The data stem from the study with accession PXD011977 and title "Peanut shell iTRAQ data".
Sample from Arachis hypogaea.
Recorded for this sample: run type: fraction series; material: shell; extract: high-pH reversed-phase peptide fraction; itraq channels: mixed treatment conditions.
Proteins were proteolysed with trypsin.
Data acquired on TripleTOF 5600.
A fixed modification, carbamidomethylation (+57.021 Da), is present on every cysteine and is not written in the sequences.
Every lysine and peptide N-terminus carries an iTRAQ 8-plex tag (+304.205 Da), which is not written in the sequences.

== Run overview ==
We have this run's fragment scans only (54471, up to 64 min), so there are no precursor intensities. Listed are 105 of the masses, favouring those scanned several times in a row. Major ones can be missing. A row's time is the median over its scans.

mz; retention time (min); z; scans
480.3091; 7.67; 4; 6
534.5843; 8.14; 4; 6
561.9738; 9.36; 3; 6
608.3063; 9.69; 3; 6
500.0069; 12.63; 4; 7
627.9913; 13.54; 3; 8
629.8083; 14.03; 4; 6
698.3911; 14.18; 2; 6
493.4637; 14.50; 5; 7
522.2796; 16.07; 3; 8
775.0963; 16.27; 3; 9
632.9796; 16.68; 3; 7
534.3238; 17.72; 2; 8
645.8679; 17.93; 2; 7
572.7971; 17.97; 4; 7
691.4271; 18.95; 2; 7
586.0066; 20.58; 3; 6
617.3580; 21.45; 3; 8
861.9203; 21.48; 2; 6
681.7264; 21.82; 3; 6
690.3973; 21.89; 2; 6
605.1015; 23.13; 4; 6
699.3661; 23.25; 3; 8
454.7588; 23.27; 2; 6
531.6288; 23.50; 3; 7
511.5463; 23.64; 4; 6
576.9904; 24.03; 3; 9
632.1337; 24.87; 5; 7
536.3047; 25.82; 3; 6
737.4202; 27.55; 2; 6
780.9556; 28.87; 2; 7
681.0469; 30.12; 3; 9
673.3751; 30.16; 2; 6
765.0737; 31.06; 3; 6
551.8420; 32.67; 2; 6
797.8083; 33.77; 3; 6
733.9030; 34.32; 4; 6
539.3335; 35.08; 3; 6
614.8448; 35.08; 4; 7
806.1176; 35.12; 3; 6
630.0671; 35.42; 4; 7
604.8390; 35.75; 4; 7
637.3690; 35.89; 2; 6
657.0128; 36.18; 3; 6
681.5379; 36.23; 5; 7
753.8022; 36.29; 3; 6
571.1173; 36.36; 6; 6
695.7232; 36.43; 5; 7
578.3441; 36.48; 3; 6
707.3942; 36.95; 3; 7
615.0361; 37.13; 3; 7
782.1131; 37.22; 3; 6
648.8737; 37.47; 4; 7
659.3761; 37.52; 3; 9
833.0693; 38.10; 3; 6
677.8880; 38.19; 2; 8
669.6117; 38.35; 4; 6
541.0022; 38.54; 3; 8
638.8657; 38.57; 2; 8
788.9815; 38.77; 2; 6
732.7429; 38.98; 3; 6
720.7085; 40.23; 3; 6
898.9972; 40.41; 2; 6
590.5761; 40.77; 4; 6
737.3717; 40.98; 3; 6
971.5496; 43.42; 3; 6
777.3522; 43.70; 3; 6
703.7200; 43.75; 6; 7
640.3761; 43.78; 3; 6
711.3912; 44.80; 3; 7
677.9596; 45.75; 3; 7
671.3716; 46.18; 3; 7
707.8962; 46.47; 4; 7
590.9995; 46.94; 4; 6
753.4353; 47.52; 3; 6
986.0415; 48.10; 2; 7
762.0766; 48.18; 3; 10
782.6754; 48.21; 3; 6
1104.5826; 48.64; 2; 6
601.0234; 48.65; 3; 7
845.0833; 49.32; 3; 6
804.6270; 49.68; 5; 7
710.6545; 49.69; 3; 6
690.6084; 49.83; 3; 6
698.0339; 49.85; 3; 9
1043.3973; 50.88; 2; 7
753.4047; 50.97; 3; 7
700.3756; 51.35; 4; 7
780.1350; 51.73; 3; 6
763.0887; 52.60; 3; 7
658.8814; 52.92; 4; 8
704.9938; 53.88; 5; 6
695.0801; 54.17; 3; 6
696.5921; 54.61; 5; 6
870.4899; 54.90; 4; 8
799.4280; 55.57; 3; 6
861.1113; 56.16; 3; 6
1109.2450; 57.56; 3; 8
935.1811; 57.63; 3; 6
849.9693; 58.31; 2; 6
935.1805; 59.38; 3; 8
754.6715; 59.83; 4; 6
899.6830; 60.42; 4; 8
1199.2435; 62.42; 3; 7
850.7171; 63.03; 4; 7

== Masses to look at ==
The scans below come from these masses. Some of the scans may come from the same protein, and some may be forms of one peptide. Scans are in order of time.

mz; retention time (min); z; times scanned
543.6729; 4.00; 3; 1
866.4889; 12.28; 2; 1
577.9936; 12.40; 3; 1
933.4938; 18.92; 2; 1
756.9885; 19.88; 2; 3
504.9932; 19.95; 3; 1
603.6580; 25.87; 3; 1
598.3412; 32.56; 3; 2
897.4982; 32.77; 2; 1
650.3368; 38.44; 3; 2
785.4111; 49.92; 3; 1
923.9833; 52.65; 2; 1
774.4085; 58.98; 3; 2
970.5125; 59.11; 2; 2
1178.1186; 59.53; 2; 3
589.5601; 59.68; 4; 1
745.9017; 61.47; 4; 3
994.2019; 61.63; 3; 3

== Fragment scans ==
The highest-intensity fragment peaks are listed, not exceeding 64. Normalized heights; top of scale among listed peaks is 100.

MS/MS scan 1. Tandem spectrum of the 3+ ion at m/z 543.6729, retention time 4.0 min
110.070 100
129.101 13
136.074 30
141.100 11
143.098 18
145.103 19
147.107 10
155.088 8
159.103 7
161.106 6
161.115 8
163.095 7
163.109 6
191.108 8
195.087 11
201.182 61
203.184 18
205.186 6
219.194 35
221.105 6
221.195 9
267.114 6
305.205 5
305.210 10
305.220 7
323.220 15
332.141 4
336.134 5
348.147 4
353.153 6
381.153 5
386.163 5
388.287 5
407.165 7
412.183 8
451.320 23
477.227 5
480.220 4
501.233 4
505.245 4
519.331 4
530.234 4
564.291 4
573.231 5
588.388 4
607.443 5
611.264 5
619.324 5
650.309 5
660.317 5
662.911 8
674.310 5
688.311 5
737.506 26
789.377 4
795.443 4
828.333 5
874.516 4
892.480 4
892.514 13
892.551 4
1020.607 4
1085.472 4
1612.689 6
Peak annotations: y1 (451.32), y5 (795.44), y6 (892.51), b1 (737.51), cleaved tag (305.21)
Suggested sequence: KPATGDK
Confidence in the match: highly likely, 90%
Other contenders: none in contention
Protein: Histone H2B (Ahy_A03g016974, A0A445E4Y6)

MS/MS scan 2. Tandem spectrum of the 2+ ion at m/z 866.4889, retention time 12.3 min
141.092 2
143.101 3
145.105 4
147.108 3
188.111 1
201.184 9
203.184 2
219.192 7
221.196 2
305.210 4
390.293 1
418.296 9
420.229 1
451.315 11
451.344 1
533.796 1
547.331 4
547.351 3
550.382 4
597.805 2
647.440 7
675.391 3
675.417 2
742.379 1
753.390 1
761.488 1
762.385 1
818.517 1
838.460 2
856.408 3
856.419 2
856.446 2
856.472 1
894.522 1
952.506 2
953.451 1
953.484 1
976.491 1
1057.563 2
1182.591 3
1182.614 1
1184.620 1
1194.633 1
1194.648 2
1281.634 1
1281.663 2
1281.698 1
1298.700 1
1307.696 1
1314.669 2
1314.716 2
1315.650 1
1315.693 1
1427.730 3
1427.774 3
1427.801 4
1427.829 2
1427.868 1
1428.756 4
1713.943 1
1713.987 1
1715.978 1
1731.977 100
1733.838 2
Peak annotations: y1 (451.32), y2 (550.38), y5 (894.52), y6 (1057.56), y8 (1314.67), b1 (418.30), b2 (547.33), b3 (675.39), b4 (838.46), b5 (952.51), b7 (1182.59), b8 (1281.66), cleaved tag (305.21)
Suggested sequence: IEQYNTEVK
Confidence in the match: almost certain, 99%
Other contenders: none in contention
Protein: ATP synthase subunit alpha, chloroplastic (atpA, A0A191UJ70)

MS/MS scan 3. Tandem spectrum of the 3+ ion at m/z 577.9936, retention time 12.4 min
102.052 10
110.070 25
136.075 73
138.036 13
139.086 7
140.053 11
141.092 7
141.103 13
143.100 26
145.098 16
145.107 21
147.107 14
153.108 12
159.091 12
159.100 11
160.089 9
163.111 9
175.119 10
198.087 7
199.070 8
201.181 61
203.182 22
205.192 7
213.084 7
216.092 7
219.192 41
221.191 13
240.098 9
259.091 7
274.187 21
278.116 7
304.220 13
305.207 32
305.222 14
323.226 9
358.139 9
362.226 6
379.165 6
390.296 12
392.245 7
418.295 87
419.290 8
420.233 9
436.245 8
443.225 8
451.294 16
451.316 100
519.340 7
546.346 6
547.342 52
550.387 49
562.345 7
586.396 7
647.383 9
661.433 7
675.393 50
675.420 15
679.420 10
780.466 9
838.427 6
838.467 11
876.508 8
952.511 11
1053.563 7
The same neutral mass as scan 2, at another charge and at about the same time. Shared peaks include scan 2's b1, b2, b3, b4, b5, y1 and y2.
Peak annotations: y1 (451.32), y2 (550.39), y3 (679.42), y4 (780.47), b1 (418.30), b2 (547.34), b3 (675.39), b4 (838.47), b5 (952.51), b6 (1053.56), y5-H2O (876.51), a1 (390.30), a2 (519.34), imm. Y (136.08)
Suggested sequence: IEQYNTEVK
Confidence in the match: almost certain, 99%
Other contenders: none in contention
Protein: ATP synthase subunit alpha, chloroplastic (atpA, A0A191UJ70)

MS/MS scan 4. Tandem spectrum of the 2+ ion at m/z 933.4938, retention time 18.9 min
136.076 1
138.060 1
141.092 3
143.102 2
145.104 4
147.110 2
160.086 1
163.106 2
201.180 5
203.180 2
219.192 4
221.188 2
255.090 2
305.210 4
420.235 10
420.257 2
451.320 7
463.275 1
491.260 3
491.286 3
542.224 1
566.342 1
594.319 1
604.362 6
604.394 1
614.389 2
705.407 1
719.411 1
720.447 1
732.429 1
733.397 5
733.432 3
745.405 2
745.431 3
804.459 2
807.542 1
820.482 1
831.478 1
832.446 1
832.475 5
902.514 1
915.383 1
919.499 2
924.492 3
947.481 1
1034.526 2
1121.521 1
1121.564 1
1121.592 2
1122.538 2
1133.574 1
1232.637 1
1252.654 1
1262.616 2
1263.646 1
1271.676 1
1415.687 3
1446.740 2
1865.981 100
Peak annotations: y1 (451.32), y2 (614.39), y3 (745.43), y5 (947.48), y6 (1034.53), y7 (1133.57), y8 (1262.62), y10 (1446.74), b1 (420.24), b2 (491.29), b3 (604.36), b4 (733.40), b5 (832.48), b6 (919.50), b8 (1121.56), b10 (1415.69), a2 (463.28), a4 (705.41), prec-H2O(2+) (924.49), prec (1865.98), imm. Y (136.08)
Suggested sequence: DALEVSSDMYK
Confidence in the match: almost certain, 99%
Other contenders: none in contention
Protein: UDENN domain-containing protein (Ahy_B03g065924, A0A445A2X0)

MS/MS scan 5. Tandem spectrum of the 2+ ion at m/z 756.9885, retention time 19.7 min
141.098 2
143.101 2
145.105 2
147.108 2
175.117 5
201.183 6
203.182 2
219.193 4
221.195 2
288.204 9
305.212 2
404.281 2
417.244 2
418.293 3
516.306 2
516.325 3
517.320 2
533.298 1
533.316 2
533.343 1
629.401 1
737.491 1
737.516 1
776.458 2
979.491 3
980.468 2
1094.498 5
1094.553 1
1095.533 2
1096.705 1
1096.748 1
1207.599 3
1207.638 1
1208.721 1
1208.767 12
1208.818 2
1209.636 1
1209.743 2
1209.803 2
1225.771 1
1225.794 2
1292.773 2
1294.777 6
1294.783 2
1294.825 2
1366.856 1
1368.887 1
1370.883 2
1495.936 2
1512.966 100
Peak annotations: y1 (175.12), y2 (288.20), y3 (417.24), y4 (516.31), y5 (629.40), y6 (776.46), b1 (737.52), b4 (1096.75), b5 (1225.77), b5-NH3 (1208.77), prec (1512.97), cleaved tag (305.21)
Suggested sequence: KFLVELR
Confidence in the match: almost certain, 99%
Other contenders: none in contention
Protein: ATP synthase subunit alpha, chloroplastic (atpA, A0A191UJ70)

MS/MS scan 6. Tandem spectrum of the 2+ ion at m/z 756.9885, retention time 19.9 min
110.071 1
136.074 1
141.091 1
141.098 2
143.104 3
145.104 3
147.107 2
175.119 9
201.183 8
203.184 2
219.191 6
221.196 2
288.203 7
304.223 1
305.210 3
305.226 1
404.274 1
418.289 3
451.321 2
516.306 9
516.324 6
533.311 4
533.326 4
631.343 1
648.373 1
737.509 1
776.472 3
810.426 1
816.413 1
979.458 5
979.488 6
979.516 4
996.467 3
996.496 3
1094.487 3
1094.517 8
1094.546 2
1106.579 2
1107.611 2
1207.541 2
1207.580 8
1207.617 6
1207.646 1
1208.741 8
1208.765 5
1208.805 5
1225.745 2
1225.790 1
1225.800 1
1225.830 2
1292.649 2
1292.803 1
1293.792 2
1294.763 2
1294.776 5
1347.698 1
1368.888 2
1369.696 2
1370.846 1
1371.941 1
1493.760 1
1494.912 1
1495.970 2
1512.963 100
The same precursor as scan 5 and at about the same time. Shared peaks include scan 5's b1, b5, y1, y2, y4 and y6.
Peak annotations: y1 (175.12), y2 (288.20), y4 (516.31), y6 (776.47), b1 (737.51), b5 (1225.79), b5-NH3 (1208.74), prec (1512.96), cleaved tag (305.21)
Suggested sequence: KFLVELR
Confidence in the match: highly likely, 90%
Other contenders: none in contention
Protein: ATP synthase subunit alpha, chloroplastic (atpA, A0A191UJ70)

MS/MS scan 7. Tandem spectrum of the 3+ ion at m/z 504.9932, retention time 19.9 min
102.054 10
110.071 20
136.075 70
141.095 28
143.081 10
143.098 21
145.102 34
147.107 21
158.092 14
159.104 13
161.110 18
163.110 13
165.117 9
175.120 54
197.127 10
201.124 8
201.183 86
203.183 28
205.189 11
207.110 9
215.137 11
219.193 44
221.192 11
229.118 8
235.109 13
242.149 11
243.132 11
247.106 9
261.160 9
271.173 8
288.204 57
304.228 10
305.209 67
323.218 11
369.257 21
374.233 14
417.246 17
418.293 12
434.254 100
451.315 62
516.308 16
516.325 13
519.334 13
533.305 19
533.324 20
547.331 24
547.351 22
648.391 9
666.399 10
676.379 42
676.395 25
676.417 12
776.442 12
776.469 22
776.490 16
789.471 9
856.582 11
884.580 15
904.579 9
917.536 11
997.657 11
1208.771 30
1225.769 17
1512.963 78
The same neutral mass as scan 5, at another charge and at about the same time. Recurring here: that scan's b5, y1, y2, y3, y4 and y6.
Peak annotations: y1 (175.12), y2 (288.20), y3 (417.25), y4 (516.31), y6 (776.47), b1(2+) (369.26), b2 (884.58), b3 (997.66), b5 (1225.77), y1-NH3 (158.09), y2-NH3 (271.17), b5-NH3 (1208.77), a2 (856.58), prec (1512.96), imm. E (102.05)
Suggested sequence: KFLVELR
Confidence in the match: almost certain, 99%
Other contenders: none in contention
Protein: ATP synthase subunit alpha, chloroplastic (atpA, A0A191UJ70)

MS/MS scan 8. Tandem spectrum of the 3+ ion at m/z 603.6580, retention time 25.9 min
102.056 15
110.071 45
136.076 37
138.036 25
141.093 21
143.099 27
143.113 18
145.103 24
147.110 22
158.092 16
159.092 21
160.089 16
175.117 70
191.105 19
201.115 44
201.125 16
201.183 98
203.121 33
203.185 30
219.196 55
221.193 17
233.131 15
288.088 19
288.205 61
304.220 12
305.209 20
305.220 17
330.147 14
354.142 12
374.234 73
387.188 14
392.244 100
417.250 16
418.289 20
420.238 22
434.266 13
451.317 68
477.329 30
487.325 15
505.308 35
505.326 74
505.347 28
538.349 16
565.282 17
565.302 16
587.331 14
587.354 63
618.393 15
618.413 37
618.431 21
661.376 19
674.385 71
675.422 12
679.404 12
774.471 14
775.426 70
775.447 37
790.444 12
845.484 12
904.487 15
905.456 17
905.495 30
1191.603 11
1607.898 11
Peak annotations: y1 (175.12), y2 (288.21), y3 (417.25), y5 (587.35), y6 (674.39), y7 (775.43), y8 (904.49), b1 (392.24), b2 (505.33), b3 (618.41), b4 (675.42), b6 (905.50), y1-NH3 (158.09), b2-H2O (487.33), a2 (477.33), int SGLE (387.19), imm. E (102.06)
Suggested sequence: SLLGDDETSGLEIR
Confidence in the match: almost certain, 99%
Other contenders: none in contention
Protein: Glycosyl hydrolase family 13 catalytic domain-containing protein (Ahy_B06g080068, A0A444YH16)

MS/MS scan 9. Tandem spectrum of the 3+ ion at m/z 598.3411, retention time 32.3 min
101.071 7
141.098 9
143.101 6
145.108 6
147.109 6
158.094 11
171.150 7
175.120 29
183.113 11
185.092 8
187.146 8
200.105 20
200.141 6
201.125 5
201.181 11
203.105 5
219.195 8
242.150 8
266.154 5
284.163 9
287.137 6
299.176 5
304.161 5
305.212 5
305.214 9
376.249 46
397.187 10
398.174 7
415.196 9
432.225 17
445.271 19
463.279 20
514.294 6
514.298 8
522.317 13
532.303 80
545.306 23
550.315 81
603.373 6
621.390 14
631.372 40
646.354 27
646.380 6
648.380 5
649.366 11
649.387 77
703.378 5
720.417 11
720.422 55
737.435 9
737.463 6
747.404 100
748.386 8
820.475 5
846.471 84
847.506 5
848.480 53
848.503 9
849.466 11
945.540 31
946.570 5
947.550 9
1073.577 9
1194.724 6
Peak annotations: y1 (175.12), y2 (304.16), y3 (432.23), y4 (545.31), y5 (646.35), y6 (747.40), y7 (846.47), y8 (945.54), y9 (1073.58), b1 (376.25), b2 (463.28), b3 (550.32), b4 (649.39), b5 (720.42), b6 (848.48), b7 (947.55), y1-NH3 (158.09), y2-NH3 (287.14), y3-NH3 (415.20), b2-H2O (445.27), b3-H2O (532.30), b4-H2O (631.37), a3 (522.32), a4 (621.39), int VT-H2O (183.11), int TT-H2O (185.09), int AQ (200.11), int VT (201.13), int TT (203.11), int LQ (242.15), imm. Q (101.07), cleaved tag (305.21)
Suggested sequence: ASSVAQVVTTLQER
Confidence in the match: almost certain, 99%
Other contenders: none in contention
Protein: ATP synthase subunit alpha, chloroplastic (atpA, A0A191UJ70)

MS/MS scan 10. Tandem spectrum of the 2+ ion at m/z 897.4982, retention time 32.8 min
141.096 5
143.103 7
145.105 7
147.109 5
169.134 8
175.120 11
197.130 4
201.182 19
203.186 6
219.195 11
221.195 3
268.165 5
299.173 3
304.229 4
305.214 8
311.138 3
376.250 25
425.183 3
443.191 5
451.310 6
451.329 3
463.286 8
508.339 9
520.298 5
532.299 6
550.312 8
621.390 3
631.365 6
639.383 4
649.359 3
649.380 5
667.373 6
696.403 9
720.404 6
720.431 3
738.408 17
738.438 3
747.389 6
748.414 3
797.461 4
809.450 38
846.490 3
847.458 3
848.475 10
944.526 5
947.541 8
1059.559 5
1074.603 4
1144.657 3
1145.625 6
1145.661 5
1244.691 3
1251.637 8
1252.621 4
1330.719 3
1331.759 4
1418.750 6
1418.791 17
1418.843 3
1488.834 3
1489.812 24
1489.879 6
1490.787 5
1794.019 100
Against scan 9, the neutral mass is about 0.98 Da heavier. Recurring here: scan 9's b1, b2, b3, b4, b5, b6, b7 and y1. Shifted by that mass: that scan's y7 to 847.46.
Peak annotations: y1 (175.12), y7 (847.46), y10 (1145.63), y11 (1244.69), y13 (1418.75), b1 (376.25), b2 (463.29), b3 (550.31), b4 (649.38), b5 (720.43), b6 (848.48), b7 (947.54), b3-H2O (532.30), b4-H2O (631.37), a4 (621.39), int VAQ (299.17), cleaved tag (305.21)
Suggested sequence: ASSVAQVVTTLQ[Deamidated]ER
Confidence in the match: highly likely, 85%
Other contenders: none in contention
Protein: ATP synthase subunit alpha, chloroplastic (atpA, A0A191UJ70)

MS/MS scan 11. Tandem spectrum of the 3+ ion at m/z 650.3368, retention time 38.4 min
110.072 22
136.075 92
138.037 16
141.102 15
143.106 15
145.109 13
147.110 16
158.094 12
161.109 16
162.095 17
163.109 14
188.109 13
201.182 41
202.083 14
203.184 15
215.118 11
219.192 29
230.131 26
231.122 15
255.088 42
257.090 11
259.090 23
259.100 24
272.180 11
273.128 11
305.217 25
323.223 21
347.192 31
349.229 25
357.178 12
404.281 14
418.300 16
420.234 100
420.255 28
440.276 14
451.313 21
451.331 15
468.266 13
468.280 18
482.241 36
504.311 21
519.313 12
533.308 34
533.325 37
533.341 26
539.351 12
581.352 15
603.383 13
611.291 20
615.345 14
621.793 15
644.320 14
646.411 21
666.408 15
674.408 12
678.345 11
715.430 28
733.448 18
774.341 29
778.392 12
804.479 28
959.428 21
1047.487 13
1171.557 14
Peak annotations: y4 (482.24), y6 (774.34), y8 (959.43), b1 (420.23), b2 (533.33), b3 (646.41), b4 (733.45), b5 (804.48), y1-NH3 (158.09), b4-H2O (715.43), prec-H2O(3+) (644.32), imm. Y (136.08)
Suggested sequence: DILSAVSNAYEYSGR
Confidence in the match: almost certain, 99%
Other contenders: none in contention
Protein: UDENN domain-containing protein (Ahy_B03g065924, A0A445A2X0)

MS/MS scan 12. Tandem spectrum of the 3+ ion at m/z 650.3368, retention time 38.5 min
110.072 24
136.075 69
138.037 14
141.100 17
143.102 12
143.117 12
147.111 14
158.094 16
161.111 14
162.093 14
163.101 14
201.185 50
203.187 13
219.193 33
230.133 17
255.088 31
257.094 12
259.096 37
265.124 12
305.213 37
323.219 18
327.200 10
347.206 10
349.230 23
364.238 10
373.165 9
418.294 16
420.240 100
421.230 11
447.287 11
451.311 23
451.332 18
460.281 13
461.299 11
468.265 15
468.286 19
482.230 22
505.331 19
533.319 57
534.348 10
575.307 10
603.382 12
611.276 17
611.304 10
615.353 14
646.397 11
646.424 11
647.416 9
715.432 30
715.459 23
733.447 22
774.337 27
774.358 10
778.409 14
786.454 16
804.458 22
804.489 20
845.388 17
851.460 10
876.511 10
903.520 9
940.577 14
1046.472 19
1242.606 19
The same precursor as scan 11 and at about the same time. Shared peaks include that scan's b1, b2, b3, b4, b5, y4 and y6.
Peak annotations: y4 (482.23), y5 (611.28), y6 (774.34), y7 (845.39), y9 (1046.47), b1 (420.24), b2 (533.32), b3 (646.40), b4 (733.45), b5 (804.49), y1-NH3 (158.09), b4-H2O (715.43), b5-H2O (786.45), a2 (505.33), imm. Y (136.08), cleaved tag (305.21)
Suggested sequence: DILSAVSNAYEYSGR
Confidence in the match: almost certain, 99%
Other contenders: none in contention
Protein: UDENN domain-containing protein (Ahy_B03g065924, A0A445A2X0)

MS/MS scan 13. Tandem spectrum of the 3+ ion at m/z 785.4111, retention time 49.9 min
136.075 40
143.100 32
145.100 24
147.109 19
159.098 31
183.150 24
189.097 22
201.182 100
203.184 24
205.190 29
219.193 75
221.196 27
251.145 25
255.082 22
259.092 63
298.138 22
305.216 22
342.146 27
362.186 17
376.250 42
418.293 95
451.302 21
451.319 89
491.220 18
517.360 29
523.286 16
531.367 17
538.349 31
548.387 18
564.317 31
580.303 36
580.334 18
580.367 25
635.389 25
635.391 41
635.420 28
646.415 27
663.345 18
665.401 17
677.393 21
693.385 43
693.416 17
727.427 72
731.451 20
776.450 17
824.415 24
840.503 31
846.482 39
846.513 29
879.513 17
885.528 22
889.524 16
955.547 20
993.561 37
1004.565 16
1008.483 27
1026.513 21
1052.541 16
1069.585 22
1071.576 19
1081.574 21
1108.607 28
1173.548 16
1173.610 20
Peak annotations: y1 (451.32), y2 (580.37), y3 (727.43), y4 (840.50), y5 (955.55), y6 (1069.59), b1 (376.25), b2 (523.29), b3 (580.30), b4 (693.39), b5 (824.42), y6-NH3 (1052.54), b7-NH3 (1008.48), a4 (665.40)
Suggested sequence: AM[Oxidation]GIMNSFINDIFEK
Confidence in the match: highly likely, 95%
Other contenders: none in contention
Protein: Histone H2B (Ahy_A03g016974, A0A445E4Y6)

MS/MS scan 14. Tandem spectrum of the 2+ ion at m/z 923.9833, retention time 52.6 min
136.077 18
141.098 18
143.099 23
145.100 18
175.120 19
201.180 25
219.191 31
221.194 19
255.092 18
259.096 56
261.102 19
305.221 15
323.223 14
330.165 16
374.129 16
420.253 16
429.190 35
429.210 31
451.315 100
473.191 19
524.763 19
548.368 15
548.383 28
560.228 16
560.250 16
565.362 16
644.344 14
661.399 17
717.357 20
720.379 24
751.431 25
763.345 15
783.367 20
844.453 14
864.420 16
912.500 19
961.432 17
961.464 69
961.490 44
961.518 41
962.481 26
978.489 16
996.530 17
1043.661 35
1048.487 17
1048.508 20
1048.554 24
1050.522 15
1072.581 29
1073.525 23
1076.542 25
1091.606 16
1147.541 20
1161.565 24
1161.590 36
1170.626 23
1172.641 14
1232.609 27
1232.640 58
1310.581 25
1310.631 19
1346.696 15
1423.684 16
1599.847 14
Peak annotations: none
Suggested sequence: none found

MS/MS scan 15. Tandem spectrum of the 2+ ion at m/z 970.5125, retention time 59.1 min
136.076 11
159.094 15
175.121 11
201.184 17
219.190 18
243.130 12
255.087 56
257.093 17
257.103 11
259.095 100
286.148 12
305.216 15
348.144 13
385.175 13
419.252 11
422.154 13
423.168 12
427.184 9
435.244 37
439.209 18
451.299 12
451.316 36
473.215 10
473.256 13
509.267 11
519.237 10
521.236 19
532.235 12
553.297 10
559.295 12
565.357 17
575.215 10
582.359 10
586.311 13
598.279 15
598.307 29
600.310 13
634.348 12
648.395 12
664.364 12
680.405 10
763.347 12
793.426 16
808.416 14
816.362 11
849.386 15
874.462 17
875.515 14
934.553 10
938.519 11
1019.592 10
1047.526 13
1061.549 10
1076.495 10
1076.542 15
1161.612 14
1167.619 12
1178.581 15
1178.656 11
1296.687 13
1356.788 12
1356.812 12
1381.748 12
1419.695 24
Peak annotations: none
Suggested sequence: none found

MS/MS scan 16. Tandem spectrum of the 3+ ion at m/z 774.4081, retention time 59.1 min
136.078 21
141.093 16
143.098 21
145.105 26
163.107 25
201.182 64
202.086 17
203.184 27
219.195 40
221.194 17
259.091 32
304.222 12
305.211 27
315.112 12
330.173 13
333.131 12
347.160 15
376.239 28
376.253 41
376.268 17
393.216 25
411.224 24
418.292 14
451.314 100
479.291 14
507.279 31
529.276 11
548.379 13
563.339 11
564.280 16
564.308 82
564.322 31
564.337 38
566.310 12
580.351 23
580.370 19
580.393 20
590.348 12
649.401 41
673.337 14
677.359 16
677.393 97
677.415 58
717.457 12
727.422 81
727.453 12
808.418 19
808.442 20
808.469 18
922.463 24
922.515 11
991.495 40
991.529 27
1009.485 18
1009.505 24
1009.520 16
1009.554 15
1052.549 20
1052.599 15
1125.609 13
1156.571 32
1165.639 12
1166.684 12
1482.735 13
Compared with scan 13, the neutral mass is about 33.01 Da lighter. The peaks in common include that scan's b1, y1 and y3.
Peak annotations: y1 (451.31), y2 (580.35), y3 (727.42), y6 (1052.55), y7 (1165.64), b1 (376.25), b2 (507.28), b3 (564.31), b4 (677.39), b5 (808.44), b6 (922.46), b7 (1009.51), b8 (1156.57), y2-NH3 (563.34), b7-H2O (991.50), a2 (479.29), a4 (649.40), cleaved tag (305.21)
Suggested sequence: AMGIMNSFIN[Ammonia-loss]DIFEK
Confidence in the match: more likely than not, 70%
Other contenders: none in contention
Protein: Histone H2B (Ahy_A03g016974, A0A445E4Y6), if the peptide is right

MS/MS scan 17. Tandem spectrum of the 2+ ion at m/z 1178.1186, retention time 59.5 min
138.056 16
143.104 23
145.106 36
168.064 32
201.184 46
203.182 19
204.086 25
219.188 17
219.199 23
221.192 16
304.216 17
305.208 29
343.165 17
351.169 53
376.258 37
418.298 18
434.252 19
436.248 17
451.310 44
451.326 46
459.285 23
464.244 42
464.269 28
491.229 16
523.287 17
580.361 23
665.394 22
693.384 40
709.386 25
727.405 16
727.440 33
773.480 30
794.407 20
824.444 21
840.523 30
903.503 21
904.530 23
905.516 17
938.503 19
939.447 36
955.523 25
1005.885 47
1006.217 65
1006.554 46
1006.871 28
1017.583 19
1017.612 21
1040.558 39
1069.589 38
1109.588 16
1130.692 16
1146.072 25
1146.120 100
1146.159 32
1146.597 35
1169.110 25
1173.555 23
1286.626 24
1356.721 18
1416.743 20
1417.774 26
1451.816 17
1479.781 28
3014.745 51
Compared with scan 13, the neutral mass is about 1.01 Da heavier. The peaks in common include scan 13's b2, b4, y1, y2, y3 and y6.
Peak annotations: y1 (451.31), y2 (580.36), y3 (727.44), y4 (840.52), y5 (955.52), y6 (1069.59), y9 (1416.74), b2 (523.29), b4 (693.38), b5 (824.44), b6 (939.45), b8 (1173.56), b9 (1286.63), y5-NH3 (938.50), b2-CH4SO (459.29), a4 (665.39), prec-H2O(2+) (1169.11)
Suggested sequence: AM[Oxidation]GIMN[Deamidated]SFINDIFEK
Confidence in the match: almost certain, 98%
Other contenders: none in contention
Protein: Histone H2B (Ahy_A03g016974, A0A445E4Y6)

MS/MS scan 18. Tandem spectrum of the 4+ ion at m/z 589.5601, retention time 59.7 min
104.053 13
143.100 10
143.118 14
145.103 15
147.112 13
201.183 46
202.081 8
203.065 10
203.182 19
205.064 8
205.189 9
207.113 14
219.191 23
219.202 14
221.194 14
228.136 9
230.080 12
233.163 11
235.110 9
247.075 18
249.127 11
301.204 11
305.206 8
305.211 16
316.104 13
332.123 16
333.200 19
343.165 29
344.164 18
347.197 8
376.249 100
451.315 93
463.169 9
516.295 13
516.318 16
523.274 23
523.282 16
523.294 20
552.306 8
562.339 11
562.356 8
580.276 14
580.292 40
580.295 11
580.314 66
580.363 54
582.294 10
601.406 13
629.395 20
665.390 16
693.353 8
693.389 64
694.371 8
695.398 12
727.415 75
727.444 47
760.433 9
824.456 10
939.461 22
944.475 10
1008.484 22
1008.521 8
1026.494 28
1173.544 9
The same neutral mass as scan 17, at another charge and at about the same time. Shared peaks include that scan's b2, b4, b6, b8, y1 and y2.
Peak annotations: y1 (451.32), y2 (580.36), y3 (727.42), b1 (376.25), b2 (523.28), b3 (580.31), b4 (693.39), b6 (939.46), b7 (1026.49), b8 (1173.54), y2-H2O (562.36), b4-CH4SO (629.40), b5-CH4SO (760.43), b7-H2O (1008.48), a3 (552.31), a4 (665.39), int N[Deamidated]S (203.07), int M[Oxidation]G (205.06), int IN (228.14), int MN[Deamidated] (247.08), imm. M (104.05), cleaved tag (305.21)
Suggested sequence: AM[Oxidation]GIMN[Deamidated]SFINDIFEK
Confidence in the match: almost certain, 98%
Other contenders: none in contention
Protein: Histone H2B (Ahy_A03g016974, A0A445E4Y6)

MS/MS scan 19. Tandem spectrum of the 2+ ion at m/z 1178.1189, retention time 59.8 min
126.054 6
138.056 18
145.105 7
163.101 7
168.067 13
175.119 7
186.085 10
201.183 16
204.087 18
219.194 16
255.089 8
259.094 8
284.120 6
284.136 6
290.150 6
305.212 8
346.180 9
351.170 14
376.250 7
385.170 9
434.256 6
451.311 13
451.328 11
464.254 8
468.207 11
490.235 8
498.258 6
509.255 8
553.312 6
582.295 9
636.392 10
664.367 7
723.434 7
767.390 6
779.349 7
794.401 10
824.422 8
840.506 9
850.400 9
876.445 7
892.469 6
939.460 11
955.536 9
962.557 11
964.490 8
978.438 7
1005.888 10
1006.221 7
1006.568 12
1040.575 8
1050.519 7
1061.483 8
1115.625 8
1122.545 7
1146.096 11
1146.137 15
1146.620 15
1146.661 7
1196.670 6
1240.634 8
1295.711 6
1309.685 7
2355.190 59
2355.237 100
Peak annotations: y1 (451.31), y4 (840.51), y5 (955.54), b1 (376.25), b5 (824.42), b6 (939.46), prec (2355.19), cleaved tag (305.21)
Suggested sequence: AMGIM[Oxidation]N[Deamidated]SFINDIFEK
Confidence in the match: less likely, 35%
Other contenders: AM[Oxidation]GIMN[Deamidated]SFINDIFEK (less likely, 25%); AM[Oxidation]GIMNSFINDIFEK picked at isotope +1 (less likely, 5%)
Protein: Histone H2B (Ahy_A03g016974, A0A445E4Y6), if the peptide is right

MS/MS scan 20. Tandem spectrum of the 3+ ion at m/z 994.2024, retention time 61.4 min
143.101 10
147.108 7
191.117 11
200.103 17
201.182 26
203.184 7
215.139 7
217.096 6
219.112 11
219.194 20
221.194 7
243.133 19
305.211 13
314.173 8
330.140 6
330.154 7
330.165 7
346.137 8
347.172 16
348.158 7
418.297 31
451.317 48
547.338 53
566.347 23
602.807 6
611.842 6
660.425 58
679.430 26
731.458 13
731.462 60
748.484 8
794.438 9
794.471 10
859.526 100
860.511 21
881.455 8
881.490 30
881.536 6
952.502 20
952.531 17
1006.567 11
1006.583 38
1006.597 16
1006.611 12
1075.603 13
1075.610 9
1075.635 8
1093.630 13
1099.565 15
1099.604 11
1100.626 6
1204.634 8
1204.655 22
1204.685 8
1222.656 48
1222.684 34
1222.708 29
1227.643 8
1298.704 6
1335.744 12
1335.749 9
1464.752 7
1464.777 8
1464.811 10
Peak annotations: y1 (451.32), y2 (566.35), y3 (679.43), y4 (794.47), y5 (881.49), y6 (952.53), y7 (1099.60), y8 (1227.64), y9 (1298.70), b1 (418.30), b2 (547.34), b3 (660.43), b4 (731.46), b5 (859.53), b6 (1006.58), b7 (1093.63), b8 (1222.66), b9 (1335.75), b10 (1464.78), b7-H2O (1075.61), b8-H2O (1204.66), int AF-CO (191.12), int AQ (200.10), int EL-CO (215.14), int AF (219.11), int EL (243.13), int ELA (314.17), int SEL (330.17), int AQF (347.17), int EAF (348.16), cleaved tag (305.21)
Suggested sequence: LELAQFSELEAFAQFASDLDK
Confidence in the match: almost certain, 99%
Other contenders: none in contention
Protein: ATP synthase subunit alpha, chloroplastic (atpA, A0A191UJ70)

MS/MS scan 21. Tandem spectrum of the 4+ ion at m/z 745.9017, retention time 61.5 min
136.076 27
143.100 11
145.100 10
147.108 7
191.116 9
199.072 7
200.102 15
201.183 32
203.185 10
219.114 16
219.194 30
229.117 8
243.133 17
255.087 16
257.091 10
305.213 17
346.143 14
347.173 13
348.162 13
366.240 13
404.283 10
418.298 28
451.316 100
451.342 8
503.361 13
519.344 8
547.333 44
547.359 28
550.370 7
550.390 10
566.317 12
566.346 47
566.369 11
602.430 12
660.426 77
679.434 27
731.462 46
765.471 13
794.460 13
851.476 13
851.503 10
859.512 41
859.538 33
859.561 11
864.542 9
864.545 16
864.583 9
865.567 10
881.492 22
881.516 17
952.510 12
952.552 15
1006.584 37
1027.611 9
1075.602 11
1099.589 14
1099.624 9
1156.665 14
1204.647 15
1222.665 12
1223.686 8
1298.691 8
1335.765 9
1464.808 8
The same neutral mass as scan 20, at another charge and at about the same time. The peaks in common include that scan's y1, y2, y3, y4, y5, y6, y7 and y9.
Peak annotations: y1 (451.32), y2 (566.35), y3 (679.43), y4 (794.46), y5 (881.49), y6 (952.51), y7 (1099.59), y9 (1298.69), b1 (418.30), b2 (547.33), b3 (660.43), b4 (731.46), b5 (859.51), b6 (1006.58), b8 (1222.67), b9 (1335.77), b10 (1464.81), b7-H2O (1075.60), b8-H2O (1204.65), a2 (519.34), int AQ (200.10), int AF (219.11), int DL (229.12), int EL (243.13), int AQF (347.17), cleaved tag (305.21)
Suggested sequence: LELAQFSELEAFAQFASDLDK
Confidence in the match: almost certain, 99%
Other contenders: none in contention
Protein: ATP synthase subunit alpha, chloroplastic (atpA, A0A191UJ70)
Likely co-fragmented peptide: VVVYVYELIDGEVK [z=3] - y2 (550.39), y5 (851.48), b5 (864.55), b6 (1027.61), b7 (1156.67)

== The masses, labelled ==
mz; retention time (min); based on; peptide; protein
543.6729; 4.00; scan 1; KPATGDK; Histone H2B (A0A445E4Y6)
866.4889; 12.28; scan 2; IEQYNTEVK; atpA
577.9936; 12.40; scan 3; IEQYNTEVK; atpA
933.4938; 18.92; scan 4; DALEVSSDMYK; UDENN domain-containing protein (A0A445A2X0)
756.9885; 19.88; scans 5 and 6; KFLVELR; atpA
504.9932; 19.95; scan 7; KFLVELR; atpA
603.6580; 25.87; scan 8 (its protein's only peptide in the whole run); SLLGDDETSGLEIR; Glycosyl hydrolase family 13 catalytic domain-containing protein (A0A444YH16) (rests on one peptide)
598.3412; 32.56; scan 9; ASSVAQVVTTLQER; atpA
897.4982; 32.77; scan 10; ASSVAQVVTTLQ[Deamidated]ER; atpA
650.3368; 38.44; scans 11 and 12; DILSAVSNAYEYSGR; UDENN domain-containing protein (A0A445A2X0)
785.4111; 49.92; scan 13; AM[Oxidation]GIMNSFINDIFEK; Histone H2B (A0A445E4Y6)
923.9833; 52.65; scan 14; unlabelled; -
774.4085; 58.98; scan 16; AMGIMNSFIN[Ammonia-loss]DIFEK (uncertain); Histone H2B (A0A445E4Y6), if the peptide is right
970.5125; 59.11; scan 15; unlabelled; -
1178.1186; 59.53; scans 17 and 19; AM[Oxidation]GIMN[Deamidated]SFINDIFEK; Histone H2B (A0A445E4Y6)
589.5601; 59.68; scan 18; AM[Oxidation]GIMN[Deamidated]SFINDIFEK; Histone H2B (A0A445E4Y6)
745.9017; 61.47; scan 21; LELAQFSELEAFAQFASDLDK; atpA
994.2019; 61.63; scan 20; LELAQFSELEAFAQFASDLDK; atpA

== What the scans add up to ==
- Scans 1, 13, 17 and 18: 2 peptides of Histone H2B (Ahy_A03g016974, A0A445E4Y6). These scans cover residues 12-18 and 73-87 of its 139 residues. Scans 16 and 19 may belong here too.
- Scans 2, 3, 5, 6, 7, 9, 10, 20 and 21: 4 peptides of ATP synthase subunit alpha, chloroplastic (atpA, A0A191UJ70). These scans cover residues 17-25, 203-216, 385-405 and 456-462 of its 510 residues.
- Scans 4, 11 and 12: 2 peptides of UDENN domain-containing protein (Ahy_B03g065924, A0A445A2X0). These scans cover residues 600-614 and 716-726 of its 1280 residues.